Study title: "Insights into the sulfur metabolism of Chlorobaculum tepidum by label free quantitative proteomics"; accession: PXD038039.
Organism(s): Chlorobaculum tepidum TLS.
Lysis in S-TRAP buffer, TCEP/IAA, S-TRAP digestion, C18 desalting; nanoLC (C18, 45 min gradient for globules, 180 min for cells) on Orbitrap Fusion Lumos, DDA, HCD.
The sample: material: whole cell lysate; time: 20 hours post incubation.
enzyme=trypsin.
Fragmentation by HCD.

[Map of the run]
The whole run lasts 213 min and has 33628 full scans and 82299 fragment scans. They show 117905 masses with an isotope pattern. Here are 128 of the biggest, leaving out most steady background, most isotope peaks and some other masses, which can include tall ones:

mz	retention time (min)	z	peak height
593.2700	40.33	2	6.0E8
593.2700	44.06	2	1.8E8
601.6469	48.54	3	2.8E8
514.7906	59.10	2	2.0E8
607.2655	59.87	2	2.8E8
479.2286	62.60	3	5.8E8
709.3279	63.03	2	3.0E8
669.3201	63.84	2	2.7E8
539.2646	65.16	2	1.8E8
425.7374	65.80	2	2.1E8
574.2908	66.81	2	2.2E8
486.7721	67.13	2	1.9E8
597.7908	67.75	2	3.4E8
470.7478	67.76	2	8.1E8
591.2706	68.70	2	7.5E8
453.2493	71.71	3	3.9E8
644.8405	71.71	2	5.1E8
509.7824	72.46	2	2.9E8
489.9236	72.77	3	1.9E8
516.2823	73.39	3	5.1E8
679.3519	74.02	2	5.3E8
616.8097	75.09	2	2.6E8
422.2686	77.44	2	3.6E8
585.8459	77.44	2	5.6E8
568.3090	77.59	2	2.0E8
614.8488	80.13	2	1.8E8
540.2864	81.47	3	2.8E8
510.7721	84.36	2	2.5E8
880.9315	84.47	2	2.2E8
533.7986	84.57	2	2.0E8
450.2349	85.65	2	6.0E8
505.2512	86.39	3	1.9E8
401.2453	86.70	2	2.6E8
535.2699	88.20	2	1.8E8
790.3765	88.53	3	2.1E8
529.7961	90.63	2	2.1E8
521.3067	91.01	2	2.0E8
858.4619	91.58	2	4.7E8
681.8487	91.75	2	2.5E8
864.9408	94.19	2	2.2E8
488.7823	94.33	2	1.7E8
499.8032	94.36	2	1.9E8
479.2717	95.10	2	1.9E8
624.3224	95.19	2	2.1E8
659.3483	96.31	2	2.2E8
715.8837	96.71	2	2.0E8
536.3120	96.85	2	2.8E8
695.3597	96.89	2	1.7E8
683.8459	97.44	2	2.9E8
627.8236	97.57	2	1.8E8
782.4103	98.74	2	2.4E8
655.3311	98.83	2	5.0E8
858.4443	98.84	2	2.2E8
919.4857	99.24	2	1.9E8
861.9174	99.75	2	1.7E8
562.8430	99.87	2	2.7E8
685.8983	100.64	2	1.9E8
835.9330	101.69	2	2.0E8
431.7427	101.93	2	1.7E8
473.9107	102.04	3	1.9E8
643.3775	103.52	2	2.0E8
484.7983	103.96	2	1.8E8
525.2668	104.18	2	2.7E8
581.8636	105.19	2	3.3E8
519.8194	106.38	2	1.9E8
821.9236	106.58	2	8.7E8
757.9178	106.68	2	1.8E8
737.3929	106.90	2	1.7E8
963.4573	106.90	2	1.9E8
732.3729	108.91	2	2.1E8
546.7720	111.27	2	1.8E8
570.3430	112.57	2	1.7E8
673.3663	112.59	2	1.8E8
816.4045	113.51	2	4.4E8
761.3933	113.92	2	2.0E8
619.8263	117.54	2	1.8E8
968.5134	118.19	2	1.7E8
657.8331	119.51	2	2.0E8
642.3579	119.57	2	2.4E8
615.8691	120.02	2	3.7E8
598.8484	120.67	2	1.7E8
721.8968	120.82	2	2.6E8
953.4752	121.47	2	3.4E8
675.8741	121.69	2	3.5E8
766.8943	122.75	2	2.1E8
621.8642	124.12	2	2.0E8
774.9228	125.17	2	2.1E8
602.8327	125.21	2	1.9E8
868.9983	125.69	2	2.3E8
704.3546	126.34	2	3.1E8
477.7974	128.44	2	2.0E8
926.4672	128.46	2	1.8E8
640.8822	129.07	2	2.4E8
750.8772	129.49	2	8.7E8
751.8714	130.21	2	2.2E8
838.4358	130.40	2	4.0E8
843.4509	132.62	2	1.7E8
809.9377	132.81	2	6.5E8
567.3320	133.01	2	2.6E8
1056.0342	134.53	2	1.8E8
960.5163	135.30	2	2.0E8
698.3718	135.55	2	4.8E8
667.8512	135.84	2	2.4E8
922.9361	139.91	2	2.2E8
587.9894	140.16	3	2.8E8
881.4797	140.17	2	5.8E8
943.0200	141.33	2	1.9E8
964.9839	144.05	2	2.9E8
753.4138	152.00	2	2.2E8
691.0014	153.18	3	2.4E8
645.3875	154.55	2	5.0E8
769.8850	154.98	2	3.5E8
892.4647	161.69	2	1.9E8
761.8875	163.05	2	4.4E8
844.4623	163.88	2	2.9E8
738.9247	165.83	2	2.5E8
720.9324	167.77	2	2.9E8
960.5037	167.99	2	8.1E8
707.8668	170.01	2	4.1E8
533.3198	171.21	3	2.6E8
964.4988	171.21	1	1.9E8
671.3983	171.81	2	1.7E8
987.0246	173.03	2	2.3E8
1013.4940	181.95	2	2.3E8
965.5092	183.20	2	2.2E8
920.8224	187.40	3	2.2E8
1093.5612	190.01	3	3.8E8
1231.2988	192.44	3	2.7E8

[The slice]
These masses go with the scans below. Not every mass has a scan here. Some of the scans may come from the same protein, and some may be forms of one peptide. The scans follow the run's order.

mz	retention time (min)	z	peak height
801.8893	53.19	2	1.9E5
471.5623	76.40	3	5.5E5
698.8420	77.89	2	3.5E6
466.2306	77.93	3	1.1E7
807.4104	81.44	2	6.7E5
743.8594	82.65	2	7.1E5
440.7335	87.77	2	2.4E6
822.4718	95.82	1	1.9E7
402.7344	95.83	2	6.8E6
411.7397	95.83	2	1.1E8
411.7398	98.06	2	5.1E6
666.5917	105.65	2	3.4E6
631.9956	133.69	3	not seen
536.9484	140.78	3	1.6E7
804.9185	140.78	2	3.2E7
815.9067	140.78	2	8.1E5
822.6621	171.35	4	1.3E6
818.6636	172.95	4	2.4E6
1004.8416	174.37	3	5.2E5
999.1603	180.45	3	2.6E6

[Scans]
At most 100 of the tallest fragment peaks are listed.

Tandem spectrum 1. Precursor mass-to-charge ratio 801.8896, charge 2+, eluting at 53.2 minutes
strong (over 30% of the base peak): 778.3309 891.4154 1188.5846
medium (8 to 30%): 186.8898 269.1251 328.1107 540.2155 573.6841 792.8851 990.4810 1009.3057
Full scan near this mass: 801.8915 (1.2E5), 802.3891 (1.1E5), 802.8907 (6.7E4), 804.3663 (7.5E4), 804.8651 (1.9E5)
Best match: QGTQPTVIENSEGSR - very likely, 90%
Source protein: Chaperone protein DnaK (dnaK, Q8KEP3)
Peak labels: [(269.1251, "b_3-H2O"), (778.3309, "y_7"), (792.8851, "precursor-H2O^2"), (891.4154, "y_8"), (990.4810, "y_9"), (1188.5846, "y_11")]

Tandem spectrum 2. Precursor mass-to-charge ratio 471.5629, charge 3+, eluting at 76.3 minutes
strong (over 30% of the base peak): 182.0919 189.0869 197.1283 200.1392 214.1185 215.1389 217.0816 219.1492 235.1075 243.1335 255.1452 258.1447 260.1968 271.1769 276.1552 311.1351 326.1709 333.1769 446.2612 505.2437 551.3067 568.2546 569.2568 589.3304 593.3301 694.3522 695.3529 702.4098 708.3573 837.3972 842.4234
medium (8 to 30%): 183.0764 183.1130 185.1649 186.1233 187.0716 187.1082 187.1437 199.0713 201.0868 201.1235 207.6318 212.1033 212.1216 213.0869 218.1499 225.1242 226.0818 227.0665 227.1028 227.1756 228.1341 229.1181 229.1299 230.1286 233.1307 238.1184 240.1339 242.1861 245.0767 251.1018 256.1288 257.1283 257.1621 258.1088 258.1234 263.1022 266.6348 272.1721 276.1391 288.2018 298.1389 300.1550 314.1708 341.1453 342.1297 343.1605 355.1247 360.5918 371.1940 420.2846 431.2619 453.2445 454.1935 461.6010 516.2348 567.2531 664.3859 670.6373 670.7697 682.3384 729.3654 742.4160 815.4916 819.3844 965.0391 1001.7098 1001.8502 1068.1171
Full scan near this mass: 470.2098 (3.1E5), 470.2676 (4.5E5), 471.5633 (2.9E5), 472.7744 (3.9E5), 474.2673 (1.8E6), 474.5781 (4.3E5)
Best match: M[+15.9949]KQTAEDFLGEK - near certain, 99%
Source protein: Chaperone protein DnaK (dnaK, Q8KEP3)
Peak labels: [(258.1447, "y_2-H2O"), (276.1391, "b_2"), (276.1552, "y_2"), (333.1769, "y_3"), (446.2612, "y_4"), (505.2437, "b_4"), (593.3301, "y_5"), (708.3573, "y_6"), (819.3844, "y_7-H2O"), (837.3972, "y_7")]

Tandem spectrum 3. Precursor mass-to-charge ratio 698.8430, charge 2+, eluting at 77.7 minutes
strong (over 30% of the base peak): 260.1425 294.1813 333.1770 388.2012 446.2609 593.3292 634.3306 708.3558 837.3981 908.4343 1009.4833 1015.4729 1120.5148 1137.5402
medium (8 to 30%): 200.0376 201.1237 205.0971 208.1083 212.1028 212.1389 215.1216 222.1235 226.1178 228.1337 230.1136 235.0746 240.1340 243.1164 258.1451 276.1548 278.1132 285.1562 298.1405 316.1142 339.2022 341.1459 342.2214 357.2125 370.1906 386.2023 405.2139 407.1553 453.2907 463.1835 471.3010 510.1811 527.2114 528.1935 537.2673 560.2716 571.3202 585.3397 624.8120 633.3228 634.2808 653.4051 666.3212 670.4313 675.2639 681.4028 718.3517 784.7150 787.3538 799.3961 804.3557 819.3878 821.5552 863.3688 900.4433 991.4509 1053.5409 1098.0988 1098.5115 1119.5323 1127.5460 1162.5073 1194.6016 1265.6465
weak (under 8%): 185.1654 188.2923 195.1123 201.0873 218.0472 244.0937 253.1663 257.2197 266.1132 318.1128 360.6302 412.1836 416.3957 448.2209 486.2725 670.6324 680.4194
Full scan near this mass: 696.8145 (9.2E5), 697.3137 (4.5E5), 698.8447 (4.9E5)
Compared with scan 2, the neutral mass is about 16.00 Da lighter. The peaks in common include that scan's y_2, y_3, y_4, y_5, y_6 and y_7. Shifted by that mass: that scan's b_2 to 260.1425.
Best match: MKQTAEDFLGEK - near certain, 99%
Source protein: Chaperone protein DnaK (dnaK, Q8KEP3)
Peak labels: [(201.0873, "AE internal"), (212.1028, "QT-H2O internal"), (230.1136, "QT internal"), (243.1164, "b_2-NH3"), (258.1451, "y_2-H2O"), (260.1425, "b_2"), (276.1548, "y_2"), (316.1142, "AED internal"), (333.1770, "y_3"), (370.1906, "b_3-H2O"), (388.2012, "b_3"), (446.2609, "y_4"), (463.1835, "AEDF internal"), (560.2716, "y_10-H2O^2"), (593.3292, "y_5"), (624.8120, "y_11-NH3^2"), (633.3228, "y_11^2"), (708.3558, "y_6"), (804.3557, "b_7"), (819.3878, "y_7-H2O"), (837.3981, "y_7"), (908.4343, "y_8"), (1009.4833, "y_9"), (1119.5323, "y_10-H2O"), (1120.5148, "y_10-NH3"), (1137.5402, "y_10"), (1265.6465, "y_11")]
Probable co-eluting peptide: SM[+15.9949]M[+15.9949]DTVYNEFK/2 at m/z 698.79, with b_2 235.0746, y_2 294.1813, y_4 537.2673, y_6 799.3961, y_7 900.4433, y_8 1015.4729, y_9 1162.5073

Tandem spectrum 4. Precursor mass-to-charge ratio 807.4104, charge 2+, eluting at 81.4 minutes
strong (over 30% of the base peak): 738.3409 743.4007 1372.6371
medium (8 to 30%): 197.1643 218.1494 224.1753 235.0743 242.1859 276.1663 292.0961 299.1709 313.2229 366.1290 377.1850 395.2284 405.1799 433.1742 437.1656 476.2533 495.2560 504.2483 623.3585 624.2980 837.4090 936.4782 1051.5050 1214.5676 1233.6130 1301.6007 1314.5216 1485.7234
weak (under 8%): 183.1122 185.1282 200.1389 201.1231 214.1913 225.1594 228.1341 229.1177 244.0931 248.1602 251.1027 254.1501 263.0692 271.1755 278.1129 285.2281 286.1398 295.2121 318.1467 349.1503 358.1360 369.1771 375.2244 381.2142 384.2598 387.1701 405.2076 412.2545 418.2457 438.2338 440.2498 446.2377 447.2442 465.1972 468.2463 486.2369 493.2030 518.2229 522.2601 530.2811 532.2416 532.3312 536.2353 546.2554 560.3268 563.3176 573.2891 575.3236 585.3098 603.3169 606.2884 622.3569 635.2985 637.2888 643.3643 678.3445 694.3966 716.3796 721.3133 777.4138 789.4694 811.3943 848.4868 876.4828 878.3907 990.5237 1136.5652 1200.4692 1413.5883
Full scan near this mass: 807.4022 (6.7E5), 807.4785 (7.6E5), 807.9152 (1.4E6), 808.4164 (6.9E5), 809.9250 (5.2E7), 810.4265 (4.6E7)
Best match: KLASYDVVNEGGYAK - near certain, 99%
Source protein: Chaperone protein DnaK (dnaK, Q8KEP3)
Peak labels: [(200.1389, "y_2-H2O"), (201.1231, "y_2-NH3"), (214.1913, "a_2"), (218.1494, "y_2"), (224.1753, "b_2-H2O"), (225.1594, "b_2-NH3"), (242.1859, "b_2"), (244.0931, "EGG internal"), (278.1129, "GGY internal"), (285.2281, "a_3"), (295.2121, "b_3-H2O"), (313.2229, "b_3"), (349.1503, "GGYA internal"), (358.1360, "NEGG internal"), (366.1290, "SYD internal"), (381.2142, "y_3"), (437.1656, "ASYD internal"), (438.2338, "y_4"), (465.1972, "SYDV internal"), (495.2560, "y_5"), (563.3176, "b_5"), (606.2884, "y_6-H2O"), (624.2980, "y_6"), (678.3445, "b_6"), (721.3133, "y_7-NH3"), (738.3409, "y_7"), (777.4138, "b_7"), (837.4090, "y_8"), (848.4868, "a_8"), (876.4828, "b_8"), (936.4782, "y_9"), (990.5237, "b_9"), (1051.5050, "y_10"), (1214.5676, "y_11"), (1233.6130, "b_12"), (1301.6007, "y_12"), (1372.6371, "y_13"), (1485.7234, "y_14")]

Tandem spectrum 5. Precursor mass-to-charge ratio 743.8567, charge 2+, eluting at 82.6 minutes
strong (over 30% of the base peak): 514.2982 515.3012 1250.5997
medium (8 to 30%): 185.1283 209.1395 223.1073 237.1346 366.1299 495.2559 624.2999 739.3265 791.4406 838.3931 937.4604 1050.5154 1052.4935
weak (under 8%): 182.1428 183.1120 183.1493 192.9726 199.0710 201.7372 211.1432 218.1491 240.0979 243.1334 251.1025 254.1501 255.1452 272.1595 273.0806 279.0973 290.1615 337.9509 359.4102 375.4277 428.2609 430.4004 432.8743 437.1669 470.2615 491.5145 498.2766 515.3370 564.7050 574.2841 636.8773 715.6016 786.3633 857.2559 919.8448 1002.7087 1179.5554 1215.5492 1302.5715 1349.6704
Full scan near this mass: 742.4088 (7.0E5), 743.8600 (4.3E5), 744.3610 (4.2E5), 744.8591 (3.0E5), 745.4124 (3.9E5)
Compared with scan 4, the neutral mass is about 127.11 Da lighter. Shared peaks include that scan's y_2, y_5 and y_6.
Best match: LASYDVVN[+0.9840]EGGYAK - near certain, 99%
Source protein: Chaperone protein DnaK (dnaK, Q8KEP3)
Peak labels: [(185.1283, "b_2"), (218.1491, "y_2"), (254.1501, "b_3-H2O"), (272.1595, "b_3"), (366.1299, "SYD internal"), (437.1669, "ASYD internal"), (495.2559, "y_5"), (624.2999, "y_6"), (739.3265, "y_7"), (838.3931, "y_8"), (937.4604, "y_9"), (1052.4935, "y_10"), (1215.5492, "y_11"), (1302.5715, "y_12")]

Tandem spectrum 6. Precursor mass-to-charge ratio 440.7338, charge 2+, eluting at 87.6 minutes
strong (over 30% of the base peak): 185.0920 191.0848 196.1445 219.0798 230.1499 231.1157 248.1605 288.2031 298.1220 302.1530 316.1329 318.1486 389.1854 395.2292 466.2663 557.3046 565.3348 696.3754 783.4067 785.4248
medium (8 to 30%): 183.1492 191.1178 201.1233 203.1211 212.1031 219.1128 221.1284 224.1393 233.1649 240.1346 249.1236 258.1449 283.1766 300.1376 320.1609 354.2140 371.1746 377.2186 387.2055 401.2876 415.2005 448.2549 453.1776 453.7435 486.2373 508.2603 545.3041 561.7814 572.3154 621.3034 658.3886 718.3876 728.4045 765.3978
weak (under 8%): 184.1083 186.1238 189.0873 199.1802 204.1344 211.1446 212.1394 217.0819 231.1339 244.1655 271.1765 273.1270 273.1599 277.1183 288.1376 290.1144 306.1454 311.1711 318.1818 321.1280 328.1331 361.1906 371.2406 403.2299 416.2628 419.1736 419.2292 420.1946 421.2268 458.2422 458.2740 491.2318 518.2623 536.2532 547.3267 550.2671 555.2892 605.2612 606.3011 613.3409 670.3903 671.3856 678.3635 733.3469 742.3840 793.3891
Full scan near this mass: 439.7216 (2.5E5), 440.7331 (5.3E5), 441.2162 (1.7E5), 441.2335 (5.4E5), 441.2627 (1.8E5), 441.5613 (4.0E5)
Best match: PSMVAFTK - near certain, 99%
Source protein: Chaperone protein DnaK (dnaK, Q8KEP3)
Peak labels: [(185.0920, "b_2"), (230.1499, "y_2-H2O"), (231.1339, "y_2-NH3"), (248.1605, "y_2"), (288.1376, "a_3"), (298.1220, "b_3-H2O"), (300.1376, "SMV-H2O internal"), (302.1530, "MVA internal"), (316.1329, "b_3"), (318.1486, "SMV internal"), (318.1818, "VAF internal"), (320.1609, "AFT internal"), (377.2186, "y_3-H2O"), (387.2055, "a_4"), (389.1854, "SMVA internal"), (395.2292, "y_3"), (415.2005, "b_4"), (419.2292, "VAFT internal"), (448.2549, "y_4-H2O"), (458.2422, "a_5"), (466.2663, "y_4"), (486.2373, "b_5"), (547.3267, "y_5-H2O"), (565.3348, "y_5"), (678.3635, "y_6-H2O"), (696.3754, "y_6"), (765.3978, "y_7-H2O"), (783.4067, "y_7")]

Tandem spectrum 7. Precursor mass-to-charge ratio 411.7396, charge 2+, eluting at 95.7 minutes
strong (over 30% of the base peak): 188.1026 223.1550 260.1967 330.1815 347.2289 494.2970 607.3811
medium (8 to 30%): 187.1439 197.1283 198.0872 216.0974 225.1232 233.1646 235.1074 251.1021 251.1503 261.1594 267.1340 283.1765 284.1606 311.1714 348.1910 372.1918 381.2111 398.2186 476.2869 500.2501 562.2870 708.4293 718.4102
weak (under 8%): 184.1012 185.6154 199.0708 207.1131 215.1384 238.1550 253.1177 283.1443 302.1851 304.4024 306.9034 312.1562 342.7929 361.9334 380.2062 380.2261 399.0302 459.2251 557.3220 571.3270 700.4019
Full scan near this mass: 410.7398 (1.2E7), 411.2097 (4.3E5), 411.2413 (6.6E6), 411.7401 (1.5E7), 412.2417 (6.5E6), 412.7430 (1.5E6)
Best match: NTIFSIK - near certain, 99%
Source protein: Chaperone protein DnaK (dnaK, Q8KEP3)
Peak labels: [(187.1439, "TI-CO internal"), (188.1026, "a_2"), (197.1283, "TI-H2O internal"), (198.0872, "b_2-H2O"), (199.0708, "b_2-NH3"), (207.1131, "FS-CO internal"), (215.1384, "TI internal"), (216.0974, "b_2"), (233.1646, "IF-CO internal"), (235.1074, "FS internal"), (260.1967, "y_2"), (261.1594, "IF internal"), (311.1714, "b_3-H2O"), (312.1562, "b_3-NH3"), (330.1815, "IFS-H2O internal"), (347.2289, "y_3"), (348.1910, "IFS internal"), (459.2251, "b_4-NH3"), (476.2869, "y_4-H2O"), (494.2970, "y_4"), (607.3811, "y_5"), (708.4293, "y_6")]

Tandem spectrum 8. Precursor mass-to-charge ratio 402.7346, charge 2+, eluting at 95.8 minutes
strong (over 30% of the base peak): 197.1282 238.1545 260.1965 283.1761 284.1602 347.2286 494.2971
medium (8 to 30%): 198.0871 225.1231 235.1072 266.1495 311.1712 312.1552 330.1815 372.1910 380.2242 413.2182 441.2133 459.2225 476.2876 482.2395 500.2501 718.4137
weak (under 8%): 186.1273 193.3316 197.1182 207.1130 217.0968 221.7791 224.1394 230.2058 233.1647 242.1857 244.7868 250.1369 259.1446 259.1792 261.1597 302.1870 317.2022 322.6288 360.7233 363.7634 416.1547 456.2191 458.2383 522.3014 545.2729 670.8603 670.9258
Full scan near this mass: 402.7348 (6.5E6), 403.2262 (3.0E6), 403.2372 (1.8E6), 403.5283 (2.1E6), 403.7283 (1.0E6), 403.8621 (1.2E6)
Relative to scan 7, this peptide measures about 18.01 Da lighter. The peaks in common include scan 7's y_2, y_3 and y_4. Shifted by that mass: that scan's b_2 to 198.0871.
Best match: NT[-18.0106]IFSIK - very likely, 85%
Source protein: Chaperone protein DnaK (dnaK, Q8KEP3)
Peak labels: [(198.0871, "b_2"), (242.1857, "y_2-H2O"), (260.1965, "y_2"), (283.1761, "a_3"), (311.1712, "b_3"), (347.2286, "y_3"), (441.2133, "b_4-NH3"), (458.2383, "b_4"), (476.2876, "y_4-H2O"), (494.2971, "y_4"), (545.2729, "b_5")]

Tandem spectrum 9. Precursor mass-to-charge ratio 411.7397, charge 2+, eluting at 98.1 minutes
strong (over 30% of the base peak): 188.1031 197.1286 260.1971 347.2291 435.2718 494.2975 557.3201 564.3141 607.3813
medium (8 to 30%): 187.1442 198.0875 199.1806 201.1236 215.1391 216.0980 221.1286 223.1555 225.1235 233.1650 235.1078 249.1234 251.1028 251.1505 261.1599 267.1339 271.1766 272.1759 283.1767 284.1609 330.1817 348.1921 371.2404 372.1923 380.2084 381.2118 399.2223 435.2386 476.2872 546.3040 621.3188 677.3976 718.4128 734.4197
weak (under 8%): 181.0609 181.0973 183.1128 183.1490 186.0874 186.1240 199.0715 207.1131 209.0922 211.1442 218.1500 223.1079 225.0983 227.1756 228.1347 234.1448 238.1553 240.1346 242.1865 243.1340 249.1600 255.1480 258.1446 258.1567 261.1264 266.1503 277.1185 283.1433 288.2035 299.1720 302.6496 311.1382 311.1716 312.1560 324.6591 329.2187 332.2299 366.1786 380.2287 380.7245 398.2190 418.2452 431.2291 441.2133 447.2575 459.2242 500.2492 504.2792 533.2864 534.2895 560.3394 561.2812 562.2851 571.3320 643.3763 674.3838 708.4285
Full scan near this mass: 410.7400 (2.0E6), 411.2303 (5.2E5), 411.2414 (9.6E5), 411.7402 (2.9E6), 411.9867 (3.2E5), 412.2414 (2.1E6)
Same precursor as scan 7, but 2 min later. Shared peaks include scan 7's b_2, y_2, y_3, y_4, y_5 and y_6.
Best match: NTIFSIK - near certain, 99%
Source protein: Chaperone protein DnaK (dnaK, Q8KEP3)
Peak labels: [(188.1031, "a_2"), (198.0875, "b_2-H2O"), (199.0715, "b_2-NH3"), (216.0980, "b_2"), (242.1865, "y_2-H2O"), (260.1971, "y_2"), (311.1716, "b_3-H2O"), (312.1560, "b_3-NH3"), (329.2187, "y_3-H2O"), (330.1817, "IFS-H2O internal"), (347.2291, "y_3"), (348.1921, "IFS internal"), (459.2242, "b_4-NH3"), (476.2872, "y_4-H2O"), (494.2975, "y_4"), (607.3813, "y_5"), (708.4285, "y_6")]
Probable co-eluting peptide: SGLEFIR/2 at m/z 411.23, with b_3 258.1446, y_2 288.2035, y_3 435.2718, y_4 564.3141, y_5 677.3976, y_6 734.4197

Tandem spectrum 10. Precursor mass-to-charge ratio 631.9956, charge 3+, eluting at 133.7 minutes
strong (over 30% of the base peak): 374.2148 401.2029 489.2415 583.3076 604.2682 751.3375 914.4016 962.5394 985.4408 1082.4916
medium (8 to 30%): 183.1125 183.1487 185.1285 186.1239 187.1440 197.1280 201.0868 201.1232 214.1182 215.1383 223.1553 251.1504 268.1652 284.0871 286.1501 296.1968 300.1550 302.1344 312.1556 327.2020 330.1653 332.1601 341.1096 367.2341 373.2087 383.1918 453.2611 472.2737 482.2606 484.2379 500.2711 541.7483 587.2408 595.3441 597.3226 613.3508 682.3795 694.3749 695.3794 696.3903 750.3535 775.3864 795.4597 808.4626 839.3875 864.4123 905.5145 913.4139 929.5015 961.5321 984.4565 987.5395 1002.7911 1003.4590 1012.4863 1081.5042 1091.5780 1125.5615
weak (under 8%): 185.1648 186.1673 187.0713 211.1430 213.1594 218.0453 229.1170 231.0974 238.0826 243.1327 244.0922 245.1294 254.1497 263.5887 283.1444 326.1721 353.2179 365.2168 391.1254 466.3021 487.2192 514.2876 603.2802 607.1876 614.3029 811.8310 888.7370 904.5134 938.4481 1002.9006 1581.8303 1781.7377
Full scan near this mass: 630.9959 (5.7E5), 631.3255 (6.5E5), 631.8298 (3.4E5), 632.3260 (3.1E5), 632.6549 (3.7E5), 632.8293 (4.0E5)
Best match: VTEAVITVPAYFNDAQR - near certain, 99%
Source protein: Chaperone protein DnaK (dnaK, Q8KEP3)
Peak labels: [(183.1125, "b_2-H2O"), (201.1232, "b_2"), (268.1652, "VPA internal"), (286.1501, "y_2-NH3"), (300.1550, "EAV internal"), (302.1344, "TEA internal"), (312.1556, "b_3-H2O"), (330.1653, "b_3"), (332.1601, "PAY internal"), (373.2087, "a_4"), (374.2148, "y_3"), (383.1918, "b_4-H2O"), (401.2029, "b_4"), (472.2737, "a_5"), (482.2606, "b_5-H2O"), (489.2415, "y_4"), (500.2711, "b_5"), (595.3441, "b_6-H2O"), (603.2802, "y_5"), (613.3508, "b_6"), (696.3903, "b_7-H2O"), (750.3535, "y_6"), (795.4597, "b_8-H2O"), (913.4139, "y_7"), (984.4565, "y_8"), (1081.5042, "y_9")]

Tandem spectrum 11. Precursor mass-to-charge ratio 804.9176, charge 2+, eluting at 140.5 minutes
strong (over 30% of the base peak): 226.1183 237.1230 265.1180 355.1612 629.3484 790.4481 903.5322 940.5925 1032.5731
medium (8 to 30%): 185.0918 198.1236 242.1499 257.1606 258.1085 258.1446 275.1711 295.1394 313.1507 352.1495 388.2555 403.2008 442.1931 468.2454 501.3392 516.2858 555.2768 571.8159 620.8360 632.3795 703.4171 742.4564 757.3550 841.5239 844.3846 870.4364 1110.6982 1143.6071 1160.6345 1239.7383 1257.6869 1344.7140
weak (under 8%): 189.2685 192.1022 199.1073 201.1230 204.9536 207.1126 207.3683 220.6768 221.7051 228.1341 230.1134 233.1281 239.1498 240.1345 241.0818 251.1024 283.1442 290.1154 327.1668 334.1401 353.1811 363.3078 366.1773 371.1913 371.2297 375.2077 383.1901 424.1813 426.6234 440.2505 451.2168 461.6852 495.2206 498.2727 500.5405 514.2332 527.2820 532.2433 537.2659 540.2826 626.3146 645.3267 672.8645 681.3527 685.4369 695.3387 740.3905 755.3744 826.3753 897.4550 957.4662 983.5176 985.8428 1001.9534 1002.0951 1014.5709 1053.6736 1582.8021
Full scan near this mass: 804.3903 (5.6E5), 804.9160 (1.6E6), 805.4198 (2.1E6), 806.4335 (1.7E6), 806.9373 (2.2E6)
Best match: TYSPQEISAMILQK - near certain, 99%
Source protein: Chaperone protein DnaK (dnaK, Q8KEP3)
Peak labels: [(185.0918, "SP internal"), (198.1236, "PQ-CO internal"), (201.1230, "IS internal"), (226.1183, "PQ internal"), (230.1134, "QE-CO internal"), (237.1230, "a_2"), (242.1499, "LQ internal"), (251.1024, "YS internal"), (257.1606, "y_2-H2O"), (258.1085, "QE internal"), (258.1446, "y_2-NH3"), (265.1180, "b_2"), (275.1711, "y_2"), (290.1154, "SAM internal"), (295.1394, "SPQ-H2O internal"), (313.1507, "SPQ internal"), (334.1401, "b_3-H2O"), (352.1495, "b_3"), (353.1811, "QEI-H2O internal"), (355.1612, "PQE internal"), (371.1913, "QEI internal"), (371.2297, "y_3-NH3"), (388.2555, "y_3"), (403.2008, "ISAM internal"), (442.1931, "SPQE internal"), (468.2454, "PQEI internal"), (501.3392, "y_4"), (555.2768, "PQEIS internal"), (571.8159, "y_10-H2O^2"), (620.8360, "y_11-NH3^2"), (626.3146, "PQEISA internal"), (629.3484, "y_11^2"), (632.3795, "y_5"), (672.8645, "y_12^2"), (703.4171, "y_6"), (790.4481, "y_7"), (903.5322, "y_8"), (1014.5709, "y_9-H2O"), (1032.5731, "y_9"), (1143.6071, "y_10-NH3"), (1160.6345, "y_10"), (1257.6869, "y_11"), (1344.7140, "y_12")]

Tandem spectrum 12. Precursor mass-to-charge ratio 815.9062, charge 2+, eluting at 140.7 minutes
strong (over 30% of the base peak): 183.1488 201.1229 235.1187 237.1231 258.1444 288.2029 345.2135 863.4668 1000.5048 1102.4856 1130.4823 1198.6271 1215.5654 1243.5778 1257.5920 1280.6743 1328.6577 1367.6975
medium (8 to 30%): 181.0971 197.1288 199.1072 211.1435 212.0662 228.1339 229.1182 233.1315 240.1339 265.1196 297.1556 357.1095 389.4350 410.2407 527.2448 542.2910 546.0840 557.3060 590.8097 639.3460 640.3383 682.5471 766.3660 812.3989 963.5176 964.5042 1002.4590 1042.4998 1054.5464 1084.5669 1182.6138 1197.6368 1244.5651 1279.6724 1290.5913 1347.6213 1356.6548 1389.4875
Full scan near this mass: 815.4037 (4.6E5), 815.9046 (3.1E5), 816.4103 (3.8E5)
Compared with scan 11, the neutral mass is about 21.98 Da heavier. The peaks in common include scan 11's b_2. Shifted by that mass, divided by the ion's charge: that scan's y_9 to 1054.5464, y_10 to 1182.6138, y_11 to 1279.6724, y_11^2 to 640.3383.
Best match: TYSPQEISAMILQK with a sodium ion in place of a proton (+21.982 Da) (unlocalised) - very likely, 90%
Source protein: Chaperone protein DnaK (dnaK, Q8KEP3)
Peak labels: [(237.1231, "a_2"), (258.1444, "y_2-NH3"), (265.1196, "b_2"), (640.3383, "y_11^2"), (1054.5464, "y_9"), (1102.4856, "a_10"), (1130.4823, "b_10"), (1182.6138, "y_10"), (1215.5654, "a_11"), (1243.5778, "b_11"), (1279.6724, "y_11"), (1280.6743, "y_11 13C"), (1328.6577, "a_12"), (1356.6548, "b_12")]

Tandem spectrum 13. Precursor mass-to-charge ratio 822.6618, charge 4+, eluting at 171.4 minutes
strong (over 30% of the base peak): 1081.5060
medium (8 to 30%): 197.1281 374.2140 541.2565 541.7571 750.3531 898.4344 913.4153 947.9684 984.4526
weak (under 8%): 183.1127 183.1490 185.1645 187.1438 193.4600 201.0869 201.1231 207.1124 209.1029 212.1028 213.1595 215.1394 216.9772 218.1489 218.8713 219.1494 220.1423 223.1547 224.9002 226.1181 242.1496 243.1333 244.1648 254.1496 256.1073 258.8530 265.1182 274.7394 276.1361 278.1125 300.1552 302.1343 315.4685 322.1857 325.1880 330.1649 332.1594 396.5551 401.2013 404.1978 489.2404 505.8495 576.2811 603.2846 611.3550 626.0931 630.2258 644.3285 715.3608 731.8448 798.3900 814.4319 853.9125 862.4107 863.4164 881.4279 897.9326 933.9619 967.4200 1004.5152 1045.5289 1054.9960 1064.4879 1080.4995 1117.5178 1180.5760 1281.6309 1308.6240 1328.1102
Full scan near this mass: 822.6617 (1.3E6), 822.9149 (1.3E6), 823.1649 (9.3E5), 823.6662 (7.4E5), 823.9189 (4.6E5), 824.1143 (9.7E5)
Relative to scan 10, the neutral mass is about 1393.65 Da heavier. The peaks in common include that scan's y_3, y_4, y_5, y_6, y_7, y_8 and y_9.
Best match: M[+15.9949]KQTAEDFLGEKVTEAVITVPAYFNDAQR - near certain, 99%
Source protein: Chaperone protein DnaK (dnaK, Q8KEP3)
Peak labels: [(183.1127, "VT-H2O internal"), (185.1645, "VI-CO internal"), (187.1438, "IT-CO internal"), (197.1281, "VP internal"), (201.0869, "AE internal"), (201.1231, "VT internal"), (213.1595, "VI internal"), (215.1394, "IT internal"), (276.1361, "b_2"), (300.1552, "LGE internal"), (302.1343, "TAE internal"), (330.1649, "VTE internal"), (332.1594, "PAY internal"), (374.2140, "y_3"), (401.2013, "VTEA internal"), (404.1978, "b_3"), (489.2404, "y_4"), (541.2565, "y_9^2"), (576.2811, "b_5"), (603.2846, "y_5"), (750.3531, "y_6"), (862.4107, "b_15^2"), (897.9326, "b_16^2"), (913.4153, "y_7"), (967.4200, "b_8"), (984.4526, "y_8"), (1045.5289, "b_19-H2O^2"), (1064.4879, "y_9-NH3"), (1080.4995, "b_9"), (1081.5060, "y_9"), (1180.5760, "y_10"), (1281.6309, "y_11")]

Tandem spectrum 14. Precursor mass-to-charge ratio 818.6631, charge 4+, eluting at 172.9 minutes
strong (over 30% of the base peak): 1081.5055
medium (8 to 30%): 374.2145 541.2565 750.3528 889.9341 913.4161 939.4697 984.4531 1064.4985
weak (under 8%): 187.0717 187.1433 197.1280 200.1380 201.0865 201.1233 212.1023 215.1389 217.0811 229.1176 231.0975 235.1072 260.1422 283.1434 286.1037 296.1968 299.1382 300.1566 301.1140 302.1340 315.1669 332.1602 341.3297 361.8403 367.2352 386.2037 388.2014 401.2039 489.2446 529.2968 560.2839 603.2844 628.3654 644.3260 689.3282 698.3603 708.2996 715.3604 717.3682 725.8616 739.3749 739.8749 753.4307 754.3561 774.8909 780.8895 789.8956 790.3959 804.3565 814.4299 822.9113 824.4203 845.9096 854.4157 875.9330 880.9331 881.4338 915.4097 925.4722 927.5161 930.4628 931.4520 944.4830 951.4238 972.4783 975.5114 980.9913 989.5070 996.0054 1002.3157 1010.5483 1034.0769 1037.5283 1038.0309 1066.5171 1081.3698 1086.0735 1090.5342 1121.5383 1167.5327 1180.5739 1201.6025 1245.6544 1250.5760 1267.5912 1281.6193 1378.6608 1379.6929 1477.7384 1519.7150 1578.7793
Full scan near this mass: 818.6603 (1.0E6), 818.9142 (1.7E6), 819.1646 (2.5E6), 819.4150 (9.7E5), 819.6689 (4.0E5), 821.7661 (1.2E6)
Relative to scan 13, the neutral mass is about 15.99 Da lighter. Recurring here: scan 13's y_5, y_6, y_7, y_8, y_9, y_9^2, y_10 and y_11. Moved by the same mass: scan 13's b_2 to 260.1422, b_3 to 388.2014, b_5 to 560.2839, b_8 to 951.4238, b_9 to 1064.4985.
Best match: MKQTAEDFLGEKVTEAVITVPAYFNDAQR - near certain, 99%
Source protein: Chaperone protein DnaK (dnaK, Q8KEP3)
Peak labels: [(187.0717, "GE internal"), (187.1433, "IT-CO internal"), (197.1280, "VP internal"), (201.0865, "AE internal"), (201.1233, "VT internal"), (215.1389, "IT internal"), (231.0975, "TE internal"), (235.1072, "AY internal"), (260.1422, "b_2"), (300.1566, "LGE internal"), (301.1140, "NDA internal"), (302.1340, "TAE internal"), (315.1669, "GEK internal"), (332.1602, "PAY internal"), (374.2145, "y_3"), (388.2014, "b_3"), (401.2039, "VTEA internal"), (489.2446, "b_4"), (541.2565, "y_9^2"), (560.2839, "b_5"), (603.2844, "y_5"), (689.3282, "b_6"), (708.2996, "PAYFND internal"), (739.3749, "b_13^2"), (739.8749, "b_13^2 13C"), (750.3528, "y_6"), (780.8895, "b_14-H2O^2"), (789.8956, "b_14^2"), (790.3959, "b_14^2 13C"), (804.3565, "b_7"), (845.9096, "b_15-NH3^2"), (854.4157, "b_15^2"), (880.9331, "b_16-H2O^2"), (881.4338, "b_16-H2O^2 13C"), (889.9341, "b_16^2"), (913.4161, "y_7"), (930.4628, "b_17-H2O^2"), (939.4697, "b_17^2"), (951.4238, "b_8"), (984.4531, "y_8"), (996.0054, "b_18^2"), (1037.5283, "b_19-H2O^2"), (1038.0309, "b_19-NH3^2"), (1064.4985, "b_9"), (1081.5055, "y_9"), (1121.5383, "b_10"), (1180.5739, "y_10"), (1250.5760, "b_11"), (1281.6193, "y_11"), (1378.6608, "b_12"), (1477.7384, "b_13"), (1578.7793, "b_14")]

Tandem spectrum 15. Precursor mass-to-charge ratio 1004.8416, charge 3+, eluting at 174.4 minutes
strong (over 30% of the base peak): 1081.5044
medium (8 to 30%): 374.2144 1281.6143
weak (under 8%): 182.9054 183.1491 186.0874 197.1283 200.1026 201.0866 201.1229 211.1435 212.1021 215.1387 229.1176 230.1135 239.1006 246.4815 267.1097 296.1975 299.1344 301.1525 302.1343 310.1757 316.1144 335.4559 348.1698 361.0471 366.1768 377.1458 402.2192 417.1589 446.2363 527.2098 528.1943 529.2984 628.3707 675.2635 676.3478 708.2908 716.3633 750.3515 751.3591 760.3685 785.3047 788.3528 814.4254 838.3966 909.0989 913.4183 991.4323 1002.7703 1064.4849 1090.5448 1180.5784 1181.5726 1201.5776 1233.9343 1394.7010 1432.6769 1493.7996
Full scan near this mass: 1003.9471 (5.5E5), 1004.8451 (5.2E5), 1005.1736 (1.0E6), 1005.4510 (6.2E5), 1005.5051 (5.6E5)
Relative to scan 14, the neutral mass is about 259.12 Da lighter. Recurring here: that scan's y_3, y_6, y_7, y_9, y_10 and y_11. Shifted by that mass, divided by the ion's charge: that scan's b_16^2 to 760.3685 (b_14^2 here).
Best match: QTAEDFLGEKVTEAVITVPAYFNDAQR - very likely, 90%
Source protein: Chaperone protein DnaK (dnaK, Q8KEP3)
Peak labels: [(197.1283, "VP internal"), (200.1026, "AQ internal"), (201.0866, "AE internal"), (201.1229, "VT internal"), (212.1021, "b_2-H2O"), (215.1387, "IT internal"), (230.1135, "b_2"), (301.1525, "b_3"), (302.1343, "TAE internal"), (316.1144, "AED internal"), (374.2144, "y_3"), (377.1458, "FND internal"), (417.1589, "TAED internal"), (527.2098, "b_5-H2O"), (528.1943, "b_5-NH3"), (675.2635, "b_6-NH3"), (750.3515, "y_6"), (751.3591, "b_14-H2O^2"), (760.3685, "b_14^2"), (788.3528, "b_7-NH3"), (913.4183, "y_7"), (991.4323, "b_9"), (1064.4849, "y_9-NH3"), (1081.5044, "y_9"), (1180.5784, "y_10"), (1181.5726, "y_10 13C"), (1201.5776, "b_11-NH3"), (1281.6143, "y_11"), (1394.7010, "y_12"), (1493.7996, "y_13")]

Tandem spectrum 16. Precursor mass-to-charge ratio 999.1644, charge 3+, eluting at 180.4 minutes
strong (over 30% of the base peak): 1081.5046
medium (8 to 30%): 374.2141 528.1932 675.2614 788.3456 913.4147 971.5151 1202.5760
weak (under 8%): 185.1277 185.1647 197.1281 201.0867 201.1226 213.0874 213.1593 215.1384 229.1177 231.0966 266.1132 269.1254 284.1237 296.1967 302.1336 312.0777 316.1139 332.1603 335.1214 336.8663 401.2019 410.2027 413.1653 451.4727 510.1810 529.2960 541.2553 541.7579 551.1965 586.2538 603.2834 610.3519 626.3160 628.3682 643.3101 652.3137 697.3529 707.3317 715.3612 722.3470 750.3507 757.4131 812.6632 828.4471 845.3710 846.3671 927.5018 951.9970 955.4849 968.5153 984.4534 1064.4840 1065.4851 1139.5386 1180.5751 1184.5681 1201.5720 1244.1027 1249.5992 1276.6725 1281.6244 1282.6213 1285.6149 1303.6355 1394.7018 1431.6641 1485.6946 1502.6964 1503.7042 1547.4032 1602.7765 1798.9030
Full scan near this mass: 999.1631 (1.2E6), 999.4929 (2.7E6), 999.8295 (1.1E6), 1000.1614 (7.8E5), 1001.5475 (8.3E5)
Compared with scan 15, the neutral mass is about 17.03 Da lighter. The peaks in common include that scan's y_3, y_6, y_7, y_9, y_10, y_11 and y_12. Shifted by that mass: scan 15's b_2 to 213.0874, b_3 to 284.1237.
Best match: [-17.0265]-QTAEDFLGEKVTEAVITVPAYFNDAQR - near certain, 99%
Source protein: Chaperone protein DnaK (dnaK, Q8KEP3)
Peak labels: [(185.1647, "VI-CO internal"), (197.1281, "VP internal"), (201.0867, "AE internal"), (201.1226, "VT internal"), (213.0874, "b_2"), (213.1593, "VI internal"), (215.1384, "IT internal"), (231.0966, "TE internal"), (266.1132, "b_3-H2O"), (284.1237, "b_3"), (302.1336, "TAE internal"), (316.1139, "AED internal"), (332.1603, "PAY internal"), (374.2141, "y_3"), (401.2019, "VTEA internal"), (413.1653, "b_4"), (510.1810, "b_5-H2O"), (528.1932, "b_5"), (541.2553, "y_9^2"), (541.7579, "y_9^2 13C"), (586.2538, "y_5-NH3"), (603.2834, "y_5"), (675.2614, "b_6"), (707.3317, "b_13-H2O^2"), (750.3507, "y_6"), (788.3456, "b_7"), (845.3710, "b_8"), (913.4147, "y_7"), (984.4534, "y_8"), (1064.4840, "y_9-NH3"), (1081.5046, "y_9"), (1180.5751, "y_10"), (1201.5720, "b_11"), (1281.6244, "y_11"), (1282.6213, "y_11 13C"), (1394.7018, "y_12"), (1431.6641, "b_13"), (1502.6964, "b_14"), (1503.7042, "b_14 13C")]

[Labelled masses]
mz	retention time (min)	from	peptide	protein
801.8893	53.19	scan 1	QGTQPTVIENSEGSR	dnaK
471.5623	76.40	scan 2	M[+15.9949]KQTAEDFLGEK	dnaK
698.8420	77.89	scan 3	MKQTAEDFLGEK	dnaK
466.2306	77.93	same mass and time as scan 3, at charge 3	MKQTAEDFLGEK	dnaK
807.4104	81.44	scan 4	KLASYDVVNEGGYAK	dnaK
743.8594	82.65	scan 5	LASYDVVN[+0.9840]EGGYAK	dnaK
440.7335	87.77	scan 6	PSMVAFTK	dnaK
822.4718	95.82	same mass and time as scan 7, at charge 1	NTIFSIK	dnaK
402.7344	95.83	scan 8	NT[-18.0106]IFSIK	dnaK
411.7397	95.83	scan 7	NTIFSIK	dnaK
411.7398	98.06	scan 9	NTIFSIK	dnaK
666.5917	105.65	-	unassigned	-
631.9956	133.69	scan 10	VTEAVITVPAYFNDAQR	dnaK
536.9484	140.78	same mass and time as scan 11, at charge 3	TYSPQEISAMILQK	dnaK
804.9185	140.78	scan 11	TYSPQEISAMILQK	dnaK
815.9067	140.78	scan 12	TYSPQEISAMILQK + a sodium ion in place of a proton (+21.982 Da) (site open)	dnaK
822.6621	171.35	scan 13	M[+15.9949]KQTAEDFLGEKVTEAVITVPAYFNDAQR	dnaK
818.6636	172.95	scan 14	MKQTAEDFLGEKVTEAVITVPAYFNDAQR	dnaK
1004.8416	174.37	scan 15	QTAEDFLGEKVTEAVITVPAYFNDAQR	dnaK
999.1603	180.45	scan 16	[-17.0265]-QTAEDFLGEKVTEAVITVPAYFNDAQR	dnaK

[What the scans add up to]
- Scans 1, 2, 3, 4, 5, 6, 7, 8, 9, 10, 11, 12, 13, 14, 15 and 16: 10 peptides of Chaperone protein DnaK (dnaK, Q8KEP3). These scans cover residues 20-34, 37-44, 64-70, 85-99 and 106-148 of its 633 residues.